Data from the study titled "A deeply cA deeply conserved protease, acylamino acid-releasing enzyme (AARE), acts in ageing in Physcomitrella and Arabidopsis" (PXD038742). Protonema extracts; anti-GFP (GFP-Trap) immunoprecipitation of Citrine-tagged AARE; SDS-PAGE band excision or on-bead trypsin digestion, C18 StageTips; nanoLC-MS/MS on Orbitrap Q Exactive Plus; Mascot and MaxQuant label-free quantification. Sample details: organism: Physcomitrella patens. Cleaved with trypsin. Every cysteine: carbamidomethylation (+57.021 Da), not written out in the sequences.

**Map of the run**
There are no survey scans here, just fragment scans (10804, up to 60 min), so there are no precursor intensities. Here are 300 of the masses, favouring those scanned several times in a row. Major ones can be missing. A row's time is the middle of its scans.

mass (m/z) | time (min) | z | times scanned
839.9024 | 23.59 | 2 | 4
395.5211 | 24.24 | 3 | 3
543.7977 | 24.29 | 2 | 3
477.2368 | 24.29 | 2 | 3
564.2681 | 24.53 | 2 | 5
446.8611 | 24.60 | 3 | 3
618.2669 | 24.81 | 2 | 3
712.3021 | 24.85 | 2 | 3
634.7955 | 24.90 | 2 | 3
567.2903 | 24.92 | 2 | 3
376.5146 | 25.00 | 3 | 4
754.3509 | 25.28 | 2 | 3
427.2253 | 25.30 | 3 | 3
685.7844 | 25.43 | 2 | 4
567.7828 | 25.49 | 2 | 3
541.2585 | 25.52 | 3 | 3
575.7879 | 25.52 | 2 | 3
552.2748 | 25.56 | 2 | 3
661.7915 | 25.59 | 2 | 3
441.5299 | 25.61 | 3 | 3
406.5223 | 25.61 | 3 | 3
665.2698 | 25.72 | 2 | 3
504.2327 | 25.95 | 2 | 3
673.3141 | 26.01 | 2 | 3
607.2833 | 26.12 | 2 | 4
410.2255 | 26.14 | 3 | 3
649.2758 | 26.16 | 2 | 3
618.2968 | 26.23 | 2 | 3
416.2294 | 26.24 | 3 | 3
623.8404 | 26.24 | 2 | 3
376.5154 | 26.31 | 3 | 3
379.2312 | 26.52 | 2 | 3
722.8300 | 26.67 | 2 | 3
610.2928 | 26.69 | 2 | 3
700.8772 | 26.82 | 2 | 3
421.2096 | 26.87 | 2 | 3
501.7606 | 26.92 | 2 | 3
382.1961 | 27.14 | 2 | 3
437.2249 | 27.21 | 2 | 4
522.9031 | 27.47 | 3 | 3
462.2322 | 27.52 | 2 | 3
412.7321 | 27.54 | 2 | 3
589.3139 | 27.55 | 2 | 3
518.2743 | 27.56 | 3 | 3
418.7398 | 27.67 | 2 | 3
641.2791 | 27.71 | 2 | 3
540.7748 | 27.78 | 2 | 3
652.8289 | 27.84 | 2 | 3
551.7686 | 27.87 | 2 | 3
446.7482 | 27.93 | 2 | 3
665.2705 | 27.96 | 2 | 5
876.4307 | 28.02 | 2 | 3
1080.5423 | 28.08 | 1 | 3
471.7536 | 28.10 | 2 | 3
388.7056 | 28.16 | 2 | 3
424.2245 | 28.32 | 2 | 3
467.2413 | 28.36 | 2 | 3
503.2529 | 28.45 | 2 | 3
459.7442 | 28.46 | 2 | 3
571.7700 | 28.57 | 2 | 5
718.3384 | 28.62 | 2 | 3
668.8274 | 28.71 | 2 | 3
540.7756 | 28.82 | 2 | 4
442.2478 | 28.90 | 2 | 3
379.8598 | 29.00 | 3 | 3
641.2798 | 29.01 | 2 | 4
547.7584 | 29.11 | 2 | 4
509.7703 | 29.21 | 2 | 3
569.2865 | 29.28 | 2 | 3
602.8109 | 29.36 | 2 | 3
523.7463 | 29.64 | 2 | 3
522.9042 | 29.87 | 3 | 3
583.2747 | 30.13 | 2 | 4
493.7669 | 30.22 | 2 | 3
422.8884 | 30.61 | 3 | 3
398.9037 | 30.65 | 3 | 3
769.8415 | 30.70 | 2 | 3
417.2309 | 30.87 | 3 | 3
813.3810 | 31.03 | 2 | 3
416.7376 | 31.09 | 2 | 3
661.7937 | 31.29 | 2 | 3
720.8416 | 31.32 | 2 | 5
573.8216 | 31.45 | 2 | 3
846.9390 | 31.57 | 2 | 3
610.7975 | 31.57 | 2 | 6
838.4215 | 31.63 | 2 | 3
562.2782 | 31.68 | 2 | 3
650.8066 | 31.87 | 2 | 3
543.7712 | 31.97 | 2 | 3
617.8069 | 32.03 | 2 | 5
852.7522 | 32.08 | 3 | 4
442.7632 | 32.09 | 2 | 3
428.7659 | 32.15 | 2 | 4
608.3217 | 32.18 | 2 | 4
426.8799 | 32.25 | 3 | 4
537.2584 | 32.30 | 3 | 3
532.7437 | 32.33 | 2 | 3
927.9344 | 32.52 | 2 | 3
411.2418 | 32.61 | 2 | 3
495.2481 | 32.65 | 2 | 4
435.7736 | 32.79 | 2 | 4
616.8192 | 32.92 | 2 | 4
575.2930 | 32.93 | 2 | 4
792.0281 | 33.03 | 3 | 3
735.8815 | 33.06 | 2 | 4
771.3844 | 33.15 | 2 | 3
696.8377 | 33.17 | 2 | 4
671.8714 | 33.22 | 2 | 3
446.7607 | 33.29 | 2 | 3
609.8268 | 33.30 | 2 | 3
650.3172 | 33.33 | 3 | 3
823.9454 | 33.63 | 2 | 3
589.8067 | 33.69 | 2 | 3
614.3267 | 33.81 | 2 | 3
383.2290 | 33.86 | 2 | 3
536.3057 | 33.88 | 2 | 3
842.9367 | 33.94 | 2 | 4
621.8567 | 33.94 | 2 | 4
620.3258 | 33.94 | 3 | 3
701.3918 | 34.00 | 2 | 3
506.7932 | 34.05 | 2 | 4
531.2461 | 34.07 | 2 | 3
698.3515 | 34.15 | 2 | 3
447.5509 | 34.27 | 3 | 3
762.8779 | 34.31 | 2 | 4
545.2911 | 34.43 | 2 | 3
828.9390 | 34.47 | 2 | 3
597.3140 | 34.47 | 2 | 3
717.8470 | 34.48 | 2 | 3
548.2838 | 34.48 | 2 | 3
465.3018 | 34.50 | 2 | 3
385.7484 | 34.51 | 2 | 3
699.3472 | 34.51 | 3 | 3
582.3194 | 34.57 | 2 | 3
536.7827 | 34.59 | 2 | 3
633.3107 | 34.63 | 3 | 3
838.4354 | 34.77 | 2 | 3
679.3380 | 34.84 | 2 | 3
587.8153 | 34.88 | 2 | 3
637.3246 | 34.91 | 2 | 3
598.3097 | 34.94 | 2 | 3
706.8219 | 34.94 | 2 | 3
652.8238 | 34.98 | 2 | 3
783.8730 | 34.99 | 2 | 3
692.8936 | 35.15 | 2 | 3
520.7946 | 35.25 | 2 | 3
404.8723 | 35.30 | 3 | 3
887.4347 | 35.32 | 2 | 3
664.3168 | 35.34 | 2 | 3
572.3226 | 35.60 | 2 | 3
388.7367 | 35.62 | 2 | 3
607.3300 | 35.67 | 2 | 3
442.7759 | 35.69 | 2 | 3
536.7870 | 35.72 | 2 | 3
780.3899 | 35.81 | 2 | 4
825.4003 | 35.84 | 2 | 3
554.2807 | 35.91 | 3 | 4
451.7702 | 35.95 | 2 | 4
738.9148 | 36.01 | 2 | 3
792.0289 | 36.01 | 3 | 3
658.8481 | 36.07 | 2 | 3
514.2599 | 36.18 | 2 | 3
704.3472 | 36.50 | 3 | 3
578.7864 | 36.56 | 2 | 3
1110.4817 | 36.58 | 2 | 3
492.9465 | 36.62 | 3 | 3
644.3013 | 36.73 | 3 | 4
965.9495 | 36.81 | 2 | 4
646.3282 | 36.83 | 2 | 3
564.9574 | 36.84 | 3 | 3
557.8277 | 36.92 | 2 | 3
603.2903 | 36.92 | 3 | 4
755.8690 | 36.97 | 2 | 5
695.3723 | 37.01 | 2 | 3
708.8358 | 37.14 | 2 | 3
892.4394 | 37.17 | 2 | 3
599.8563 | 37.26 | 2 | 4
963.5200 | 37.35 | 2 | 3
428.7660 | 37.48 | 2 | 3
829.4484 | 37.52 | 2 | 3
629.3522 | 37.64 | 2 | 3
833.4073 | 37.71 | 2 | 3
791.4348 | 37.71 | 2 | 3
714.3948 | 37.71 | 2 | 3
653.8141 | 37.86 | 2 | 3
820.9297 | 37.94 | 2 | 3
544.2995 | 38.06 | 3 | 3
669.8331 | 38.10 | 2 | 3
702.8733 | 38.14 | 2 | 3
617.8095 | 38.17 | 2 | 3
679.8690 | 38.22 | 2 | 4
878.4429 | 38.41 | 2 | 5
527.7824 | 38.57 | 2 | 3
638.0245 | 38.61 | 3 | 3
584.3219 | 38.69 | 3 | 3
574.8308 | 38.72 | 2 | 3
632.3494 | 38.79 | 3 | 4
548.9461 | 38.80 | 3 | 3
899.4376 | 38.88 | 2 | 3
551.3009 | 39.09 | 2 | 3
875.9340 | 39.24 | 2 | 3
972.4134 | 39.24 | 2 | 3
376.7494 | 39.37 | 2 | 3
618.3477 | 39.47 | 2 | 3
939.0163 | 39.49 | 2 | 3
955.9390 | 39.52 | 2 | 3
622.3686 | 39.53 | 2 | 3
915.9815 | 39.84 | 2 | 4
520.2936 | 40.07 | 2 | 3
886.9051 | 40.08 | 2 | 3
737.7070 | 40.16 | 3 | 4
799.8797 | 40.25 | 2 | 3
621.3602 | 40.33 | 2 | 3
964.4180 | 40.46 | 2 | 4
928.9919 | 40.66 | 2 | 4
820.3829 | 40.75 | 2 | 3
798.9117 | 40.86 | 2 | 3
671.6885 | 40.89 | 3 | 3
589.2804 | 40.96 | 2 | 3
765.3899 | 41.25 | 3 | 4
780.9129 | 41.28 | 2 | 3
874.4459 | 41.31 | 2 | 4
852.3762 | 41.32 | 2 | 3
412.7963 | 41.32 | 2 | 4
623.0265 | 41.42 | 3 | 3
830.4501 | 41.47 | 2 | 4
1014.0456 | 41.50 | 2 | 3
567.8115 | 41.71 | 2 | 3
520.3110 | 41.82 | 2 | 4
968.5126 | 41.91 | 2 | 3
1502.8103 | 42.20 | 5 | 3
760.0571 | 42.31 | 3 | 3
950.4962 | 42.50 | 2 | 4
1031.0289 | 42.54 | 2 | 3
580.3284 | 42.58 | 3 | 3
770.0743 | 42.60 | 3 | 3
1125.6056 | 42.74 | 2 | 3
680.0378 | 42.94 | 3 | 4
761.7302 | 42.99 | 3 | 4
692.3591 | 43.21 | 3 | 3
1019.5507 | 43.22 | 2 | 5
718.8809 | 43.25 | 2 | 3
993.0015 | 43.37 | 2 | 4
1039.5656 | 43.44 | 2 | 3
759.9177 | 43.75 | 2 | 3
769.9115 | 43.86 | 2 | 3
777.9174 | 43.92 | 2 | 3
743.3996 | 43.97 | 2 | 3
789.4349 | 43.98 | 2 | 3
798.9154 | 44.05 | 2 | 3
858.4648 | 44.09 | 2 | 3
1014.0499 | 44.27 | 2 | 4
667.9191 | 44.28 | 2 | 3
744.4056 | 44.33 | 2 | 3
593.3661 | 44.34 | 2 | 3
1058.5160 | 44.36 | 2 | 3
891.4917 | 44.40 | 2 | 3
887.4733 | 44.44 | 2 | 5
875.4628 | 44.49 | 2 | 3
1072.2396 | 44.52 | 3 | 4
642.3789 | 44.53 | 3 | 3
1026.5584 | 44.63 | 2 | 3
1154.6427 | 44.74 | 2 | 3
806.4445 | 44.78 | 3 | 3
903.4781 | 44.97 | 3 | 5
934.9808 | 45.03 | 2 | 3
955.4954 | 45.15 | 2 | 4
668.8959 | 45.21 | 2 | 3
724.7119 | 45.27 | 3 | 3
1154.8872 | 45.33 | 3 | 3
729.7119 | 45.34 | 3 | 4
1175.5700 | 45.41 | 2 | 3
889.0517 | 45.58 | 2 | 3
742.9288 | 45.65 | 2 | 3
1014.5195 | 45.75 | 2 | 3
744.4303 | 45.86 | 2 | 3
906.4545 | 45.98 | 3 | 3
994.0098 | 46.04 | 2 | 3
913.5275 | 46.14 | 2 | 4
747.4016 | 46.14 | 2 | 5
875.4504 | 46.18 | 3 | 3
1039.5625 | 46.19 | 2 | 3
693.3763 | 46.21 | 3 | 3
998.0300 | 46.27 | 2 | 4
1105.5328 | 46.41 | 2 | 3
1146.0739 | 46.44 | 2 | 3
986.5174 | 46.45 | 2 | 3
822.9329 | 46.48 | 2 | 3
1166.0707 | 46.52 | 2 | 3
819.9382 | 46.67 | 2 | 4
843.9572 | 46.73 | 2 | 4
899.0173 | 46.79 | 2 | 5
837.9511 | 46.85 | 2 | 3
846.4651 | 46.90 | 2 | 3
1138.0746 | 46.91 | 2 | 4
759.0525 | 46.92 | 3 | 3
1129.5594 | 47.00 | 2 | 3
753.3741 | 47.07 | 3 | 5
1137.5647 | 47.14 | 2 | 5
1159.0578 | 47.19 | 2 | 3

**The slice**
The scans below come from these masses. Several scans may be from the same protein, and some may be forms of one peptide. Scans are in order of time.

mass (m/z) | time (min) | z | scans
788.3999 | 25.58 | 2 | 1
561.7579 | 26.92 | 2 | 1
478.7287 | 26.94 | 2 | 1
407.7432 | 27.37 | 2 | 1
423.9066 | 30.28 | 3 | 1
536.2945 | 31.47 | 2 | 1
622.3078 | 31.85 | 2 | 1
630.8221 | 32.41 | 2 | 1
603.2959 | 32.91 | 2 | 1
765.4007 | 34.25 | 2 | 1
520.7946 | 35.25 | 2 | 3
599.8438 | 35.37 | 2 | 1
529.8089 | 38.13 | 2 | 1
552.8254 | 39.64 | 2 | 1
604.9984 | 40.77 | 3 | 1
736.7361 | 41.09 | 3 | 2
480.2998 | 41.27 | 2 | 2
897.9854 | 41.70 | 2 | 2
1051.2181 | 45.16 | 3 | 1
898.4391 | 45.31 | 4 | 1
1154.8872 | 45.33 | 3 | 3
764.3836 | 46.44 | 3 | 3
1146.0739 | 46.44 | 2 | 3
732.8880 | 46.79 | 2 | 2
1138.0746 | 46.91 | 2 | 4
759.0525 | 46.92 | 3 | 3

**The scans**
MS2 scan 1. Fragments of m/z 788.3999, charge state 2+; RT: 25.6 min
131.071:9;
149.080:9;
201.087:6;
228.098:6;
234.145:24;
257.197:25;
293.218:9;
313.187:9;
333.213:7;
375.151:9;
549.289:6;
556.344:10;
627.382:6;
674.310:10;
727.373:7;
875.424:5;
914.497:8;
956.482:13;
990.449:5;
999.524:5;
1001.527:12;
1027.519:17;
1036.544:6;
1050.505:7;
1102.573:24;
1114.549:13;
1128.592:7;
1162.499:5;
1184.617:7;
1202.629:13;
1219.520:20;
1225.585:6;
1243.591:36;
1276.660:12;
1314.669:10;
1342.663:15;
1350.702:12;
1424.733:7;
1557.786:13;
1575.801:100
Labelled peaks: y2 234.145, y3 333.213, y5 549.289, b6 727.373, b8 956.482, b9 1027.519, b10 1114.549, b11 1243.591, b12 1342.663, b11-H2O 1225.585, a9 999.524, a12 1314.669, parent 1575.801
Top hit: LRQEAETQASEVSK (0.90)

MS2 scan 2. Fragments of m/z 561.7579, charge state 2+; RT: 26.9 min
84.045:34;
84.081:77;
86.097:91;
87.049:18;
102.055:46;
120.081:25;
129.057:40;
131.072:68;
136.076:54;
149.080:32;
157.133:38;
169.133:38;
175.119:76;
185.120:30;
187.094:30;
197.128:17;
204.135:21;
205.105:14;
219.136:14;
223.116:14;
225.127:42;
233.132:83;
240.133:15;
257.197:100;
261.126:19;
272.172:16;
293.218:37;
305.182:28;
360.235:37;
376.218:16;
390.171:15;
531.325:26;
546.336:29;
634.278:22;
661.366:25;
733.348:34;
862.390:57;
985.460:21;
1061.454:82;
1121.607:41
Labelled peaks: y1 175.119, y5 634.278, y6 733.348, y7 862.390, b2 261.126, b3 390.171, b2-CH4SO 197.128, a2 233.132, Imm-E-H2O 84.045, Imm-L/I 86.097, Imm-E 102.055
Top hit: M(+15.99)IEVNESER (0.99)

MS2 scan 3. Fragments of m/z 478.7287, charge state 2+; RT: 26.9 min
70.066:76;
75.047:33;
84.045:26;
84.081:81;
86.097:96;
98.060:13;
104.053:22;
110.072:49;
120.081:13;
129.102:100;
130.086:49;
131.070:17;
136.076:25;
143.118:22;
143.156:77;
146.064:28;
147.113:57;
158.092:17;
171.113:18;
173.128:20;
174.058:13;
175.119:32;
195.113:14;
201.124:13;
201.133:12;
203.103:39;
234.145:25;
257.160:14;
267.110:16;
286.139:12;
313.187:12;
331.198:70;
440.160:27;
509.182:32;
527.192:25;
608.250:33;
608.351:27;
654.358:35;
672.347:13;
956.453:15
Labelled peaks: y1 147.113, y2 234.145, y3 331.198, y6 654.358, b1 174.058, b3 440.160, b4 527.192, y1-H2O 129.102, y1-NH3 130.086, y3-H2O 313.187, b4-H2O 509.182, b5-H2O 608.250, a1 146.064, parent 956.453, int EH 267.110, Imm-P 70.066, Imm-E-H2O 84.045, Imm-K-NH3 84.081, Imm-M 104.053, Imm-H 110.072
Top hit: (+42.01)-MEHSVPSK (0.99)

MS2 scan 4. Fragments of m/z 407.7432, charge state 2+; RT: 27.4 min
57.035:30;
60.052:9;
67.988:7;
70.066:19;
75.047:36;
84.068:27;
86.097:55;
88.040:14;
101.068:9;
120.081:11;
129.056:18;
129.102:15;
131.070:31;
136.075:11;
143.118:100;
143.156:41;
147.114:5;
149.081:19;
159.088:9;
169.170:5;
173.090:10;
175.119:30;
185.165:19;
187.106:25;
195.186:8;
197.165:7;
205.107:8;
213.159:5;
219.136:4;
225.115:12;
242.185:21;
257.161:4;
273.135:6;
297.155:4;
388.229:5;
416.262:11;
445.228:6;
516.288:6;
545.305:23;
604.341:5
Labelled peaks: y1 175.119, y3 416.262, y4 545.305, b2 213.159, a2 185.165, a3 242.185, Imm-L/I 86.097
Top hit: VLGEQLR (0.95)

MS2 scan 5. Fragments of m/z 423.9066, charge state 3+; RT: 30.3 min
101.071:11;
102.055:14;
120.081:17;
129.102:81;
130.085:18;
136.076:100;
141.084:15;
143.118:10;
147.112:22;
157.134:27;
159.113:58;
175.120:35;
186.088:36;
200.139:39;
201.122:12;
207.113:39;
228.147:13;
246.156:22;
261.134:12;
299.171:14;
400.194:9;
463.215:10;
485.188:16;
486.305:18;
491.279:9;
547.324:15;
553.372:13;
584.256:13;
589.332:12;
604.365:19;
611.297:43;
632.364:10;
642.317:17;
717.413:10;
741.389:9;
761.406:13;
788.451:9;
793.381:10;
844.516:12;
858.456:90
Labelled peaks: y1 147.112, y5 632.364, y6 761.406, y7 858.456, b3 299.171, y1-H2O 129.102, y1-NH3 130.085, a2 157.134, int PEEE 485.188, int PEEEV 584.256, Imm-E 102.055
Top hit: LANLPEEEVKK (0.99)

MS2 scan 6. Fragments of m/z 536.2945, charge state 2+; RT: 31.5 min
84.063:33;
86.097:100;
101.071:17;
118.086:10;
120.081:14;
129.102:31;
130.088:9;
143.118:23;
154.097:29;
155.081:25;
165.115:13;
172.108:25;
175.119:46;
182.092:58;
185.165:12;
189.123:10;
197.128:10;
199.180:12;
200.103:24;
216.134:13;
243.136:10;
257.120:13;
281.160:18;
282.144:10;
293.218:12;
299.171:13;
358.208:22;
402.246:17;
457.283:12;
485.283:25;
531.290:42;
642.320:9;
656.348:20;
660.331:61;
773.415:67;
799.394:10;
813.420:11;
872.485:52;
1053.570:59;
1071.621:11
Labelled peaks: y1 175.119, y3 402.246, y4 531.290, y5 660.331, y6 773.415, y7 872.485, b2 200.103, b3 299.171, y5-H2O 642.320, b2-H2O 182.092, b3-H2O 281.160, b3-NH3 282.144, a1 101.071, a2 172.108, int LE 243.136, Imm-L/I 86.097
Top hit: QAVLEENLR (0.99)

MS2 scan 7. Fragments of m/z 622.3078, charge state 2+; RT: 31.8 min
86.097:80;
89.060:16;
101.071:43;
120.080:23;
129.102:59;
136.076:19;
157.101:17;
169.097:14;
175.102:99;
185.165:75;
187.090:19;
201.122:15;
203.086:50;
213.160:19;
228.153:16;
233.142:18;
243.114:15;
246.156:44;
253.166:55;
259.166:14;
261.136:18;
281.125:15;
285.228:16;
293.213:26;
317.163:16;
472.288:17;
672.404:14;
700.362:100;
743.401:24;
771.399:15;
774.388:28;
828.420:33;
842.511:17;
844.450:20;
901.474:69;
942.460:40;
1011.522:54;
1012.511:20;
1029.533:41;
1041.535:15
Labelled peaks: y2 246.156, y6 700.362, y7 771.399, y8 828.420, y9 942.460, y10 1041.535, b2 203.086, Imm-L/I 86.097
Top hit: AMVNGAPLEDAR (0.99)

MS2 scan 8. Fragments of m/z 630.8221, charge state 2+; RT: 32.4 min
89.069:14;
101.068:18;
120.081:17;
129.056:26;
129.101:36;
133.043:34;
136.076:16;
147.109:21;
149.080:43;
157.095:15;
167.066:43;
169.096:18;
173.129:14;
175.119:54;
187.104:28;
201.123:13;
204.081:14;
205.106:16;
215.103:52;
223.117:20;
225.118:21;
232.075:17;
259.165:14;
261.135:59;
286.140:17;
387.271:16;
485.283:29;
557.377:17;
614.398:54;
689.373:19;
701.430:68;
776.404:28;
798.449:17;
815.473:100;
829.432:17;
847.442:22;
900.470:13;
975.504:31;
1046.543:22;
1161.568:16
Labelled peaks: y1 175.119, y3 387.271, y5 557.377, y6 614.398, y7 701.430, y8 815.473, y9 975.504, y10 1046.543, y11 1161.568, b2 215.103, b3 286.140, y8-NH3 798.449, int AC-CO 204.081, int AC 232.075, Imm-C(cam) 133.043
Top hit: VDACNSGGLLVR (0.99)

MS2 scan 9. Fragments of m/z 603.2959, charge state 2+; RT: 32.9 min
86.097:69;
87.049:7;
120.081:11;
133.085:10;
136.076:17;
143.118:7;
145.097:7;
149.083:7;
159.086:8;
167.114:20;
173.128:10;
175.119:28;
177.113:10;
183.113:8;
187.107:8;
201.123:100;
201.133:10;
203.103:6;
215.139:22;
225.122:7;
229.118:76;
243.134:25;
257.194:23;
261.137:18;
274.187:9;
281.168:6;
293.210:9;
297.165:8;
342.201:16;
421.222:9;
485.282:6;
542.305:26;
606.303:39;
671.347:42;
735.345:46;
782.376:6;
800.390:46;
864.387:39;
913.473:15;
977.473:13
Labelled peaks: y1 175.119, y2 274.187, y3 421.222, y5 606.303, y6 735.345, y7 864.387, y8 977.473, b2 229.118, b3 342.201, y4-CH4SO 485.282, y5-CH4SO 542.305, y6-CH4SO 671.347, y7-CH4SO 800.390, y8-CH4SO 913.473, a2 201.123, int LE-CO 215.139, int LE-H2O 225.122, int LE 243.134, Imm-L/I 86.097
Top hit: DLLEEGQM(+15.99)VR (0.99)

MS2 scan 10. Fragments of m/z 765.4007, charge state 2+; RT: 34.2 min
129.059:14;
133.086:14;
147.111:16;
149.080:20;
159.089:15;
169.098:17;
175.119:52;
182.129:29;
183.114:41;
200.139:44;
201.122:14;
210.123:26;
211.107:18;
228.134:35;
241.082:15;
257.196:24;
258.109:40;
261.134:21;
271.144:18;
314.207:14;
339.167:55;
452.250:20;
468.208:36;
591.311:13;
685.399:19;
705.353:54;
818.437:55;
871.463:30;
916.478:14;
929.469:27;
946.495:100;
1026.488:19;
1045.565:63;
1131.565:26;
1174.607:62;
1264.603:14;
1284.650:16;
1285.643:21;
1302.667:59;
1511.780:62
Labelled peaks: y1 175.119, y5 591.311, y6 705.353, y7 818.437, y8 946.495, y9 1045.565, y10 1174.607, y11 1302.667, b2 228.134, y8-NH3 929.469, y11-H2O 1284.650, y11-NH3 1285.643, b2-H2O 210.123, b2-NH3 211.107, b3-NH3 339.167, b4-NH3 468.208, a2 200.139, int SL-H2O 183.114, int SL 201.122, int QE 258.109
Top hit: QVQEVQLNTSLDR (0.99)

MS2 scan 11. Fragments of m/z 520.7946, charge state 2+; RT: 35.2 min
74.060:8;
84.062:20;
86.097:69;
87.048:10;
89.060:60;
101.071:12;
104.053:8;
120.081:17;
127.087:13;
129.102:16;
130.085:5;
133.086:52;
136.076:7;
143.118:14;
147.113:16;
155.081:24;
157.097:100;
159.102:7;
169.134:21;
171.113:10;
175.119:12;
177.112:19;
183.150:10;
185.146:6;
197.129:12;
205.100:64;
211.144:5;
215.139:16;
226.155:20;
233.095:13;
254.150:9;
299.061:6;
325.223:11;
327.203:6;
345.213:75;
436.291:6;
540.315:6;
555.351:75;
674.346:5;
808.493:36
Labelled peaks: y1 147.113, y3 345.213, y5 555.351, y8 808.493, b2 233.095, y1-H2O 129.102, y1-NH3 130.085, y3-H2O 327.203, a1 74.060, a2 205.100, int GP-CO 127.087, int GP 155.081, int PV-CO 169.134, int PL-CO 183.150, int PV 197.129, int PL 211.144, int GPV 254.150, Imm-L/I 86.097, Imm-M 104.053
Top hit: TMGPVPLPTK (0.90)

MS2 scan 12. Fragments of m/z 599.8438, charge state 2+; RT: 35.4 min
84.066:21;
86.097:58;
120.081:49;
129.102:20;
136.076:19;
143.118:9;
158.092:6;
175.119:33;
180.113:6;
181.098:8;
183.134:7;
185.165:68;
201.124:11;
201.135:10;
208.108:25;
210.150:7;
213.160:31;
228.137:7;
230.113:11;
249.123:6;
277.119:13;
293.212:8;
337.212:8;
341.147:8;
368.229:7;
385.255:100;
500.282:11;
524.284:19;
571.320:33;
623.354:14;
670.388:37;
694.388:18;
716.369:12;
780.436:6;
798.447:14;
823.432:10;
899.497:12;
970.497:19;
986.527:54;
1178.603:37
Labelled peaks: y1 175.119, y3 385.255, y4 500.282, y5 571.320, y6 670.388, y7 798.447, y8 899.497, y9 986.527, b2 213.160, y1-NH3 158.092, y3-NH3 368.229, y7-H2O 780.436, a2 185.165, int LS 201.124, int TQ 230.113, Imm-L/I 86.097
Top hit: VLSTQVADPLR (0.99)
Likely also present: QPFEAVYVSR, charge 2, m/z 598.31; its peaks: y4 524.284, y5 623.354, y6 694.388, y7 823.432, y8 970.497

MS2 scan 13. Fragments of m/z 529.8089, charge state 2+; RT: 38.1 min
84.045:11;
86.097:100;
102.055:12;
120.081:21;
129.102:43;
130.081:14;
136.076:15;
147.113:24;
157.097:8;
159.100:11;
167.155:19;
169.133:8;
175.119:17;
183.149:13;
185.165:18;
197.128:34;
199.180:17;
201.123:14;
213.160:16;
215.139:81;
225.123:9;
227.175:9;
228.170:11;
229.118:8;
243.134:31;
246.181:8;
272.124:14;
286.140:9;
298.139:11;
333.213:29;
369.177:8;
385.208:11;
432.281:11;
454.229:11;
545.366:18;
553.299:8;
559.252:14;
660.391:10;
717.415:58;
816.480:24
Labelled peaks: y1 147.113, y2 246.181, y3 333.213, y4 432.281, y5 545.366, y6 660.391, y7 717.415, y8 816.480, b2 243.134, y1-H2O 129.102, y2-H2O 228.170, b2-H2O 225.123, a1 102.055, a2 215.139, int VG 157.097, int LV-CO 185.165, int DL-CO 201.123, int LV 213.160, int DL 229.118, int VGD 272.124, int GDL 286.140, int LVGD 385.208, Imm-E-H2O 84.045, Imm-L/I 86.097
Top hit: ELVGDLVSVK (0.99)

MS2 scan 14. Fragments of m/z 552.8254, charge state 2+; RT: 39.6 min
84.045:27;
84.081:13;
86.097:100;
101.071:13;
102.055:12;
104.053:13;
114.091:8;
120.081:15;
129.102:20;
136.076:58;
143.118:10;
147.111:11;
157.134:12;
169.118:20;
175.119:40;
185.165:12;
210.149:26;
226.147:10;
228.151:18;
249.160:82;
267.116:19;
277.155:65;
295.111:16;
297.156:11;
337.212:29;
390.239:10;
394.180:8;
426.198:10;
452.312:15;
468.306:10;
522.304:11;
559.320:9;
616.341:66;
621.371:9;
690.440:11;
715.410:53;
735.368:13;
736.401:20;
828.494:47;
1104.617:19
Labelled peaks: y1 175.119, y5 559.320, y6 616.341, y7 715.410, y8 828.494, b2 277.155, b3 390.239, a2 249.160, Imm-L/I 86.097, Imm-Y 136.076
Top hit: IYIVGGLVDR (0.99)

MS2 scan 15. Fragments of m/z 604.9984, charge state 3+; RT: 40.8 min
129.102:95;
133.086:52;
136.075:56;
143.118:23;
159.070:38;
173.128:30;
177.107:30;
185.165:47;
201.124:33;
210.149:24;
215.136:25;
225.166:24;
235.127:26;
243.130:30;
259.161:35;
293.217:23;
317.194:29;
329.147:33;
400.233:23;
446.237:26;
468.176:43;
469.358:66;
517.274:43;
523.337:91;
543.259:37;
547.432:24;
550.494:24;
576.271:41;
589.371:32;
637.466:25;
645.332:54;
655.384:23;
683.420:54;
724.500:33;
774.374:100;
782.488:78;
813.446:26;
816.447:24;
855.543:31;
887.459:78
Labelled peaks: y3 317.194, y4 446.237, y5 517.274, y6 645.332, y7 774.374, y8 887.459, b7 813.446, int EQA 329.147
Top hit: LKDITNQLLEQAEAAR (0.90)

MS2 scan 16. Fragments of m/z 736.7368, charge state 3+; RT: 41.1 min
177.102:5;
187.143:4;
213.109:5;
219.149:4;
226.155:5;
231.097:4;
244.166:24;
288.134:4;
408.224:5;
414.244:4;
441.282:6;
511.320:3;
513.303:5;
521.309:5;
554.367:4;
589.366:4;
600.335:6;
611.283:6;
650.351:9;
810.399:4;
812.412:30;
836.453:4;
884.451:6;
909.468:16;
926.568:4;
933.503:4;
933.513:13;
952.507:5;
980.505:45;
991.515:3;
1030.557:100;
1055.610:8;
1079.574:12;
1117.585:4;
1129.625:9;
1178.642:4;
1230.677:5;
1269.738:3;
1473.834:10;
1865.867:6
Labelled peaks: y7 836.453, y8 933.503, y9 1030.557, y10 1129.625, b5 513.303, b6 600.335, b8 812.412, b9 909.468, b10 980.505, b11 1079.574, b12 1178.642, a10 952.507, int VPPN 408.224, int PPNVL 521.309, int PPNVLE 650.351
Top hit: VADKVSPDPAVVPPNVLEYAK (0.90)

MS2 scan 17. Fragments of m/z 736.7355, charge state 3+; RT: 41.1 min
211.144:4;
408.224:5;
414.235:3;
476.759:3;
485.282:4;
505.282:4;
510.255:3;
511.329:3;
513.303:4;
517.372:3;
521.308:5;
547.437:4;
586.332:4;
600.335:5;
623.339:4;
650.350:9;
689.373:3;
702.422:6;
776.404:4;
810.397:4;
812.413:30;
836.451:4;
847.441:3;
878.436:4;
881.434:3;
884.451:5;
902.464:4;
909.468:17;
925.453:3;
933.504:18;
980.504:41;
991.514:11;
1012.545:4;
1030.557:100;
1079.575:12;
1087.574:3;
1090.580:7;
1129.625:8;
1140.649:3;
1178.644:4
The same precursor as scan 16 and at about the same time. The peaks in common include that scan's b9, b10, b11, b12, y7, y8, y9 and y10.
Labelled peaks: y4 510.255, y5 623.339, y7 836.451, y8 933.504, y9 1030.557, y10 1129.625, b4 414.235, b5 513.303, b6 600.335, b8 812.413, b9 909.468, b10 980.504, b11 1079.575, b12 1178.644, y9-H2O 1012.545, int VPPN 408.224, int PPNVL 521.308, int PPNVLE 650.350
Top hit: VADKVSPDPAVVPPNVLEYAK (0.99)

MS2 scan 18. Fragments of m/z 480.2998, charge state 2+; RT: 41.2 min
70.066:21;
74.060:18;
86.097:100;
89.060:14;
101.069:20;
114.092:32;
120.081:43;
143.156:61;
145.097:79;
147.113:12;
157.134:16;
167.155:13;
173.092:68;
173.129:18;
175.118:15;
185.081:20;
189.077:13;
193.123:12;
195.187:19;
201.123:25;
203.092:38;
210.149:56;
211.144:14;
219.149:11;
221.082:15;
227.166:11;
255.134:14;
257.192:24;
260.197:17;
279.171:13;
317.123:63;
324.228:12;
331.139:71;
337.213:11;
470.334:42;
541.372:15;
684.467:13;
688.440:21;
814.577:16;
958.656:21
Labelled peaks: y1 147.113, y2 260.197, y4 470.334, y5 541.372, y6 688.440, b2 173.092, a1 74.060, a2 145.097, int PLL 324.228, Imm-P 70.066, Imm-L/I 86.097, Imm-F 120.081
Top hit: TAVFAPLLK (0.99)

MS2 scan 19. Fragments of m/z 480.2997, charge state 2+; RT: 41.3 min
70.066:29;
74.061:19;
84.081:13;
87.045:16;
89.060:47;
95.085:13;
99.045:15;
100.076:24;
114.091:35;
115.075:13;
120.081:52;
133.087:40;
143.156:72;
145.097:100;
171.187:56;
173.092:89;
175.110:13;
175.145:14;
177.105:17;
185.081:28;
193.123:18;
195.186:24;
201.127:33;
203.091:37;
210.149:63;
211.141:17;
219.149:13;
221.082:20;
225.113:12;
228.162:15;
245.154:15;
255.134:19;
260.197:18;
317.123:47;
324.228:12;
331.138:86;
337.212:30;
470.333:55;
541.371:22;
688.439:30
The same precursor as scan 18 and at about the same time. The peaks in common include that scan's b2, y2, y4, y5 and y6.
Labelled peaks: y2 260.197, y4 470.333, y5 541.371, y6 688.439, b2 173.092, a1 74.061, a2 145.097, int PLL 324.228, Imm-P 70.066, Imm-K-NH3 84.081, Imm-F 120.081
Top hit: TAVFAPLLK (0.99)

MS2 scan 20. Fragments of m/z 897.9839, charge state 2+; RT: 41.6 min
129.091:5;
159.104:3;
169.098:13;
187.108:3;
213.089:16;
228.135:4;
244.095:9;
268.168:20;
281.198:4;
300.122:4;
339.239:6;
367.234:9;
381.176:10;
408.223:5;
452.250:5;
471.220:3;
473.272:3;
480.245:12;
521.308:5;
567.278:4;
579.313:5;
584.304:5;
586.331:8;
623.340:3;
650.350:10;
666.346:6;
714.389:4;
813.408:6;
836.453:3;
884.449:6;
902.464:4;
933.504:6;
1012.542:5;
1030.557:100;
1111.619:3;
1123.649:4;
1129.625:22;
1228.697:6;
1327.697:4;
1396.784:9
Against scan 17, the neutral mass is about 413.23 Da lighter. Shared peaks include scan 17's y5, y7, y8, y9 and y10. Moved by the same mass: scan 17's b6 to 187.108 (b2 here), b10 to 567.278 (b6 here), b11 to 666.346 (b7 here).
Labelled peaks: y5 623.340, y7 836.453, y8 933.504, y9 1030.557, y10 1129.625, y11 1228.697, y13 1396.784, b2 187.108, b6 567.278, b7 666.346, y9-H2O 1012.542, y10-H2O 1111.619, b2-H2O 169.098, b4-H2O 381.176, int PD 213.089, int PAV 268.168, int PAVV 367.234, int VPPN 408.223, int PDPAV 480.245, int PPNVL 521.308, int PDPAVV 579.313, int PPNVLE 650.350
Top hit: VSPDPAVVPPNVLEYAK (0.99)

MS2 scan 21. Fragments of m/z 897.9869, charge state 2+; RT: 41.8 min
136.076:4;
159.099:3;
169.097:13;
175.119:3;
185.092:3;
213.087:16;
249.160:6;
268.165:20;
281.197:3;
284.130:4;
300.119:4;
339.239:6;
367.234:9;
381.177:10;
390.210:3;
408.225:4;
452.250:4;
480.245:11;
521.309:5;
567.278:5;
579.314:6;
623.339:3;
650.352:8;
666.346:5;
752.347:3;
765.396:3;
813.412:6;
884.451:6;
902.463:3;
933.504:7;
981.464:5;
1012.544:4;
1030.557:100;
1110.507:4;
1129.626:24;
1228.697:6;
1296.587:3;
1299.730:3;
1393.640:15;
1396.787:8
The same precursor as scan 20 and at about the same time. Recurring here: that scan's b6, b7, y5, y8, y9, y10, y11 and y13.
Labelled peaks: y5 623.339, y8 933.504, y9 1030.557, y10 1129.626, y11 1228.697, y12 1299.730, y13 1396.787, b6 567.278, b7 666.346, y9-H2O 1012.544, b2-H2O 169.097, b4-H2O 381.177, int SP 185.092, int PD 213.087, int PAV 268.165, int SPD 300.119, int PAVV 367.234, int VPPN 408.225, int PDPAV 480.245, int PPNVL 521.309, int PDPAVV 579.314, int PPNVLE 650.352, Imm-Y 136.076
Top hit: VSPDPAVVPPNVLEYAK (0.90)

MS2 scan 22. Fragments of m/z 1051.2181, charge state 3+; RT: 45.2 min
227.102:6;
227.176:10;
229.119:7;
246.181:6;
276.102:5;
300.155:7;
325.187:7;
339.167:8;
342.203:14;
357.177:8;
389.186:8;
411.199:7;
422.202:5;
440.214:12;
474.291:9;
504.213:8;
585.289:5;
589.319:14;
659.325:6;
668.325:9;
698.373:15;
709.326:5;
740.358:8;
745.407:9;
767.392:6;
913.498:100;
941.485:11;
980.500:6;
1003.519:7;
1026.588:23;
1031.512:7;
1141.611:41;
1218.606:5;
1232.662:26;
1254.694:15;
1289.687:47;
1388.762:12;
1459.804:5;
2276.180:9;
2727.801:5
Labelled peaks: y2 246.181, y4 474.291, y5 589.319, y7 745.407, y9 913.498, y10 1026.588, y11 1141.611, y12 1254.694, b2 227.176, b3 342.203, b6 698.373, b9 980.500, y23-NH3++ 1218.606, int ID 229.119, int M(+15.99)Q 276.102, int IDA 300.155, int PAGV 325.187, int LEN-H2O 339.167, int LEN 357.177, int LM(+15.99)Q 389.186, int PNAQ 411.199, int PAGVD 440.214, int M(+15.99)QLD 504.213
Top hit: LIDLENPNAQTIDALM(+15.99)QLDLPAGVDVEVK at M+1 (0.90)

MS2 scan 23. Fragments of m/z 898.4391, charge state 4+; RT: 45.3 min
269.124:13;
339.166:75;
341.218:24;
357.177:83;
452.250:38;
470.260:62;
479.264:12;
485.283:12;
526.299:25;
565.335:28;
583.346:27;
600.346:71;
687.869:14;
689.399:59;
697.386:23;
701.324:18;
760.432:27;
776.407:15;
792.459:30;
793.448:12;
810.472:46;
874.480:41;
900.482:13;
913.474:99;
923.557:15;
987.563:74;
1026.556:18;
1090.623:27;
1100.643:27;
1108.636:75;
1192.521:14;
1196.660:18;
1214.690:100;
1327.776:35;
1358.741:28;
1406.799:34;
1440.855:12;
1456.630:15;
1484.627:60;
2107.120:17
Labelled peaks: y5 600.346, y8 913.474, y9 1026.556, y11 1196.660, y13 1406.799, y20 2107.120, b10 1192.521, b12 1484.627, y4-H2O 485.283, a12 1456.630, int PGN 269.124
Top hit: SQDFNTLRDDYEPGNLGFDPLGLLPTDPAERK (0.60)
Likely also present: EVQLINIINAPLQGFK, charge 2, m/z 899.02; its peaks: b3 357.177, b4 470.260, y4 479.264, b5 583.346, y6 689.399, b6 697.386, y7 760.432, b7 810.472, y8 874.480, b8 923.557, y9 987.563, y10 1100.643, b10 1108.636, y11 1214.690, y12 1327.776, y13 1440.855

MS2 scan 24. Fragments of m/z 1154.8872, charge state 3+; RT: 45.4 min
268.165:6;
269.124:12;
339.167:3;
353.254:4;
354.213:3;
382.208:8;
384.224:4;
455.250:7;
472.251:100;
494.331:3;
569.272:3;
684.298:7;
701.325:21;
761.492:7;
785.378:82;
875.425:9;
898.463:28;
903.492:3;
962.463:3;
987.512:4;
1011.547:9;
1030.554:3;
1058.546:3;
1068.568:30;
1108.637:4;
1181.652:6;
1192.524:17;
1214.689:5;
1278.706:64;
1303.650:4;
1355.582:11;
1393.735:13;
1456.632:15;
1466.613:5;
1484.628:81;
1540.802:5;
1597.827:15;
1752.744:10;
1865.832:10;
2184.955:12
Labelled peaks: y4 472.251, y7 785.378, y8 898.463, y9 1011.547, y10 1068.568, y11 1181.652, y12 1278.706, y13 1393.735, y14 1540.802, y15 1597.827, b8 962.463, b10 1192.524, b11 1355.582, b12 1484.628, b15 1752.744, b16 1865.832, b19 2184.955, y5-H2O 569.272, b12-H2O 1466.613, a12 1456.632, int PLG 268.165, int PGN 269.124, int PGNL 382.208, int PLGLL 494.331
Top hit: SQDFNTLRDDYEPGNLGFDPLGLLPTDPAER (0.99)

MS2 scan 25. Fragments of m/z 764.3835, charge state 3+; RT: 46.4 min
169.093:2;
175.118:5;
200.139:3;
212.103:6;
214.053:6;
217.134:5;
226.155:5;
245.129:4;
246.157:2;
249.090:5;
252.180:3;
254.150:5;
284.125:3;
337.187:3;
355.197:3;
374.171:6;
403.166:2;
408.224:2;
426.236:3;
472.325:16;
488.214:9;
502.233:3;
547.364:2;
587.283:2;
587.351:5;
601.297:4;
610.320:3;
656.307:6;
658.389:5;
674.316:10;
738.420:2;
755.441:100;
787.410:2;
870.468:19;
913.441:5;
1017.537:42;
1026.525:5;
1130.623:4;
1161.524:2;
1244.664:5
Labelled peaks: y1 175.118, y2 246.157, y4 472.325, y5 587.351, y6 658.389, y7 755.441, y8 870.468, y9 1017.537, y10 1130.623, y11 1244.664, b2 249.090, b4 403.166, b5 502.233, b7 674.316, b11 1161.524, y7-NH3 738.420, b7-CH4SO 610.320, b7-H2O 656.307, int PF-CO 217.134, int PF 245.129, int PGV 254.150, int DPA 284.125, int PGVT 355.197, int PFE 374.171, int PGVTA 426.236, int PFEN 488.214, int PFENI 601.297
Top hit: TM(+15.99)PGVTAPFENIFDPADLLAR (0.99)

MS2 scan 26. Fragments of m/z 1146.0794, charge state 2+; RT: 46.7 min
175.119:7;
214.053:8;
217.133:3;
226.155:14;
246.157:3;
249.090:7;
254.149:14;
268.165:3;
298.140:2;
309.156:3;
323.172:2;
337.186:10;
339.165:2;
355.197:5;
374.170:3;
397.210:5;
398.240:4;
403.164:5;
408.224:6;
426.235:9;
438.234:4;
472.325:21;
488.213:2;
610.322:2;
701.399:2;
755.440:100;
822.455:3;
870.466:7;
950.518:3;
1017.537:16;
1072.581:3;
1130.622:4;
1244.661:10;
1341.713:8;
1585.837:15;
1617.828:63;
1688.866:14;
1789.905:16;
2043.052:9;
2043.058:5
The same neutral mass as scan 25, at another charge and at about the same time. Recurring here: scan 25's y1, y2, y4, y7, y8, y9, y10 and y11.
Labelled peaks: y1 175.119, y2 246.157, y4 472.325, y7 755.440, y8 870.466, y9 1017.537, y10 1130.622, y11 1244.661, y14 1617.828, y15 1688.866, y16 1789.905, y19 2043.052, b2 249.090, b4 403.164, b4-CH4SO 339.165, b5-CH4SO 438.234, b7-CH4SO 610.322, int PGV 254.149, int PGVT 355.197, int PFE 374.170, int PADL 397.210, int PGVTA 426.235, int PFEN 488.213
Top hit: TM(+15.99)PGVTAPFENIFDPADLLAR (0.90)

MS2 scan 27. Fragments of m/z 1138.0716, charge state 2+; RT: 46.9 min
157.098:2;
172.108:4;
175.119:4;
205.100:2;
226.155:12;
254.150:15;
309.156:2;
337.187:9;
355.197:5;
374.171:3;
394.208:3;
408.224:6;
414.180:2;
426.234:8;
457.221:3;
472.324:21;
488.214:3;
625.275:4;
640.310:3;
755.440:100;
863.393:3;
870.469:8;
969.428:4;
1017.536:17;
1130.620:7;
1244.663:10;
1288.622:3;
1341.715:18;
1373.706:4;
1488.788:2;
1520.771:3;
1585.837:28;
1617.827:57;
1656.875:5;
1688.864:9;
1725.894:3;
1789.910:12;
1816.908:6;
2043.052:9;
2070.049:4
Against scan 25, the neutral mass is about 16.00 Da lighter. Recurring here: that scan's y1, y4, y7, y8, y9, y10 and y11.
Labelled peaks: y1 175.119, y4 472.324, y7 755.440, y8 870.469, y9 1017.536, y10 1130.620, y11 1244.663, y12 1373.706, y13 1520.771, y14 1617.827, y15 1688.864, y16 1789.910, y19 2043.052, b7-H2O 640.310, a2 205.100, int GV 157.098, int PGV 254.150, int PGVT 355.197, int PFE 374.171, int PGVTA 426.234, int PFEN 488.214
Top hit: TMPGVTAPFENIFDPADLLAR (0.99)

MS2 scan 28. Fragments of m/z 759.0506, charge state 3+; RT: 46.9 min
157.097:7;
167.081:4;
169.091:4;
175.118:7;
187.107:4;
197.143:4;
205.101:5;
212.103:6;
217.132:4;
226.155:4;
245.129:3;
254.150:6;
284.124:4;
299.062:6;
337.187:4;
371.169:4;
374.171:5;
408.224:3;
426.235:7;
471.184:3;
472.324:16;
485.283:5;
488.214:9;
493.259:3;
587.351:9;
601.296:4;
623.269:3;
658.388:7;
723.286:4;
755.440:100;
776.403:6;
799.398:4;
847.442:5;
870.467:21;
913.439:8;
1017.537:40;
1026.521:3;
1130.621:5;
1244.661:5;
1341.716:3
The same neutral mass as scan 27, in a different charge state and at about the same time. Shared peaks include that scan's y1, y4, y7, y8, y9, y10 and y11.
Labelled peaks: y1 175.118, y4 472.324, y5 587.351, y6 658.388, y7 755.440, y8 870.467, y9 1017.537, y10 1130.621, y11 1244.661, a2 205.101, int GV 157.097, int PF-CO 217.132, int PF 245.129, int PGV 254.150, int DPA 284.124, int PFE 374.171, int PGVTA 426.235, int PFEN 488.214, int PFENI 601.296
Top hit: TMPGVTAPFENIFDPADLLAR (0.90)

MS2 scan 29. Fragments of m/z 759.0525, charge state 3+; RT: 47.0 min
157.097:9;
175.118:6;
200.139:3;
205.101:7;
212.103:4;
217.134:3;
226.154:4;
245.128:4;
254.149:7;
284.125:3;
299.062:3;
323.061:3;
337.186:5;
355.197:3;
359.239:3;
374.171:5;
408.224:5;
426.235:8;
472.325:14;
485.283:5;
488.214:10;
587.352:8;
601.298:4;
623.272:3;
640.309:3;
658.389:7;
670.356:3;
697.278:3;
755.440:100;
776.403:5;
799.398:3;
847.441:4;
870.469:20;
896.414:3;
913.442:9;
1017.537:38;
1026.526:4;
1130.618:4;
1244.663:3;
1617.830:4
Same precursor as scan 28 and at about the same time. Shared peaks include scan 28's y4, y5, y6, y7, y8, y9, y10 and y11.
Labelled peaks: y1 175.118, y3 359.239, y4 472.325, y5 587.352, y6 658.389, y7 755.440, y8 870.469, y9 1017.537, y10 1130.618, y11 1244.663, y14 1617.830, b7-H2O 640.309, a2 205.101, int GV 157.097, int PF-CO 217.134, int PF 245.128, int PGV 254.149, int DPA 284.125, int PGVT 355.197, int PFE 374.171, int PGVTA 426.235, int PFEN 488.214, int PFENI 601.298
Top hit: TMPGVTAPFENIFDPADLLAR (0.99)

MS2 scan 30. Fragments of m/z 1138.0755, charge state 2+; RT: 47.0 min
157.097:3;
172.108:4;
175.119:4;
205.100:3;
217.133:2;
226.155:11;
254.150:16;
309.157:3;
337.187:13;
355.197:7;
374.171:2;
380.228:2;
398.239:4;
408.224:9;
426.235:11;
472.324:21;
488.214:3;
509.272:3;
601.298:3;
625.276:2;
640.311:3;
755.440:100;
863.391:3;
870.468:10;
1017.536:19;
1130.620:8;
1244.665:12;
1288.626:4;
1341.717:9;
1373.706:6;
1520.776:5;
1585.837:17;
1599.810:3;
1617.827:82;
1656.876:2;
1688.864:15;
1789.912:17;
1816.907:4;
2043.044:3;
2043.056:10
The same neutral mass as scan 29, at another charge and at about the same time. The peaks in common include that scan's y1, y4, y7, y8, y9, y10, y11 and y14.
Labelled peaks: y1 175.119, y4 472.324, y7 755.440, y8 870.468, y9 1017.536, y10 1130.620, y11 1244.665, y12 1373.706, y13 1520.776, y14 1617.827, y15 1688.864, y16 1789.912, y19 2043.056, y14-H2O 1599.810, b7-H2O 640.311, a2 205.100, int GV 157.097, int PGV 254.150, int PGVT 355.197, int PFE 374.171, int PGVTA 426.235, int PFEN 488.214, int PFENI 601.298
Top hit: TMPGVTAPFENIFDPADLLAR (0.99)

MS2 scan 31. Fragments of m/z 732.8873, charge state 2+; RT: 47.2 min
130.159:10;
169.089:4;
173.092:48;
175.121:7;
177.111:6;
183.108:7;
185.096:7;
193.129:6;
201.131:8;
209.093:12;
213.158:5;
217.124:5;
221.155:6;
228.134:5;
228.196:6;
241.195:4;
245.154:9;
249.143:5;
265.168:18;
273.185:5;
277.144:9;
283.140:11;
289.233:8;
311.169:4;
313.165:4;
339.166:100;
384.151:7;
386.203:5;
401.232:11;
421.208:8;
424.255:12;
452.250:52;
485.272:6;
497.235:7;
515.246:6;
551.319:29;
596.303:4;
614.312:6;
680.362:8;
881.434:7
Labelled peaks: none
Top hit: unidentified

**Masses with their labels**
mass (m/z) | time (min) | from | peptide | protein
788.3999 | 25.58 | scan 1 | LRQEAETQASEVSK | SH3 domain-containing protein (A9TB80)
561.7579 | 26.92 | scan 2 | M(+15.99)IEVNESER | S1 motif domain-containing protein (A0A2K1JKB1)
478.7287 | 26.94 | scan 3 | (+42.01)-MEHSVPSK | tRNA (guanine(9)-N(1))-methyltransferase (A0A7I4BU38)
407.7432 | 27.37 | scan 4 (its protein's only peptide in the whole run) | VLGEQLR | TIR domain-containing protein (A0A2K1IHN4) (rests on one peptide)
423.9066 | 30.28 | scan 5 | LANLPEEEVKK | tRNA (guanine(9)-N(1))-methyltransferase (A0A7I4BU38)
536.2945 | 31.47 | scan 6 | QAVLEENLR | S1 motif domain-containing protein (A0A2K1JKB1)
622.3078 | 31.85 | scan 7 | AMVNGAPLEDAR | SH3 domain-containing protein (A9TB80)
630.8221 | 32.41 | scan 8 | VDACNSGGLLVR | S1 motif domain-containing protein (A0A2K1JKB1)
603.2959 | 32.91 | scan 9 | DLLEEGQM(+15.99)VR | S1 motif domain-containing protein (A0A2K1JKB1)
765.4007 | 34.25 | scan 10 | QVQEVQLNTSLDR | S1 motif domain-containing protein (A0A2K1JKB1)
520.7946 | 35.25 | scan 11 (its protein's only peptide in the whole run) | TMGPVPLPTK | Small ribosomal subunit protein uS10c (A0A2K1IHE5) (rests on one peptide)
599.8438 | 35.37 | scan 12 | VLSTQVADPLR | SH3 domain-containing protein (A9TB80)
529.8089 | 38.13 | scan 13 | ELVGDLVSVK | S1 motif domain-containing protein (A0A2K1JKB1)
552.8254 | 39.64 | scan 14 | IYIVGGLVDR | tRNA (guanine(9)-N(1))-methyltransferase (A0A7I4BU38)
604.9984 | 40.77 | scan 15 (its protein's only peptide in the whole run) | LKDITNQLLEQAEAAR | Uncharacterized protein (A0A2K1J055) (rests on one peptide)
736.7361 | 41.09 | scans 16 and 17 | VADKVSPDPAVVPPNVLEYAK | Chlorophyll a-b binding protein, chloroplastic (A9SNV6)
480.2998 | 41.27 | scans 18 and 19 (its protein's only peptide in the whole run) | TAVFAPLLK | Serine aminopeptidase S33 domain-containing protein (A9U2A2) (rests on one peptide)
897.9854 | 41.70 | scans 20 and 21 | VSPDPAVVPPNVLEYAK | Chlorophyll a-b binding protein, chloroplastic (A9SNV6)
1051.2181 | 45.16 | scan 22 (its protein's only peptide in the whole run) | LIDLENPNAQTIDALM(+15.99)QLDLPAGVDVEVK at M+1 | Small ribosomal subunit protein uS10c (A0A2K1IHE5) (rests on one peptide)
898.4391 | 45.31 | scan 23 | SQDFNTLRDDYEPGNLGFDPLGLLPTDPAERK (uncertain) | Chlorophyll a-b binding protein, chloroplastic (A9SNV6), if the peptide is right
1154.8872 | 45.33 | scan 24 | SQDFNTLRDDYEPGNLGFDPLGLLPTDPAER | Chlorophyll a-b binding protein, chloroplastic (A9SNV6)
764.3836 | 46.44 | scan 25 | TM(+15.99)PGVTAPFENIFDPADLLAR | Chlorophyll a-b binding protein, chloroplastic (A9SNV6)
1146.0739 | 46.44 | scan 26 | TM(+15.99)PGVTAPFENIFDPADLLAR | Chlorophyll a-b binding protein, chloroplastic (A9SNV6)
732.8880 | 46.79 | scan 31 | not assigned | -
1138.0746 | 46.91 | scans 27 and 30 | TMPGVTAPFENIFDPADLLAR | Chlorophyll a-b binding protein, chloroplastic (A9SNV6)
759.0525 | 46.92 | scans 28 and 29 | TMPGVTAPFENIFDPADLLAR | Chlorophyll a-b binding protein, chloroplastic (A9SNV6)

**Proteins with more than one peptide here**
- Scans 1, 7 and 12: 3 peptides of SH3 domain-containing protein (LOC112293770, A9TB80, Physcomitrium patens). These scans cover residues 128-150 and 159-172 of its 364 residues.
- Scans 2, 6, 8, 9, 10 and 13: 6 peptides of S1 motif domain-containing protein (LOC112291297, A0A2K1JKB1, Physcomitrium patens). These scans cover residues 109-120, 152-170, 178-186, 238-247 and 360-372 of its 387 residues.
- Scans 3, 5 and 14: 3 peptides of tRNA (guanine(9)-N(1))-methyltransferase (LOC112288890, A0A7I4BU38, Physcomitrium patens). These scans cover residues 1-8, 238-248 and 380-389 of its 496 residues.
- Scans 11 and 22: 2 peptides of Small ribosomal subunit protein uS10c (PHYPA_029273, A0A2K1IHE5, Physcomitrium patens). These scans cover residues 167-176 and 204-232 of its 234 residues.
- Scans 16, 17, 20, 21, 24, 25, 26, 27, 28, 29 and 30: 4 peptides of Chlorophyll a-b binding protein, chloroplastic (LOC112292747, A9SNV6, Physcomitrium patens). These scans cover residues 37-78 and 172-202 of its 244 residues. Scan 23 may belong here too.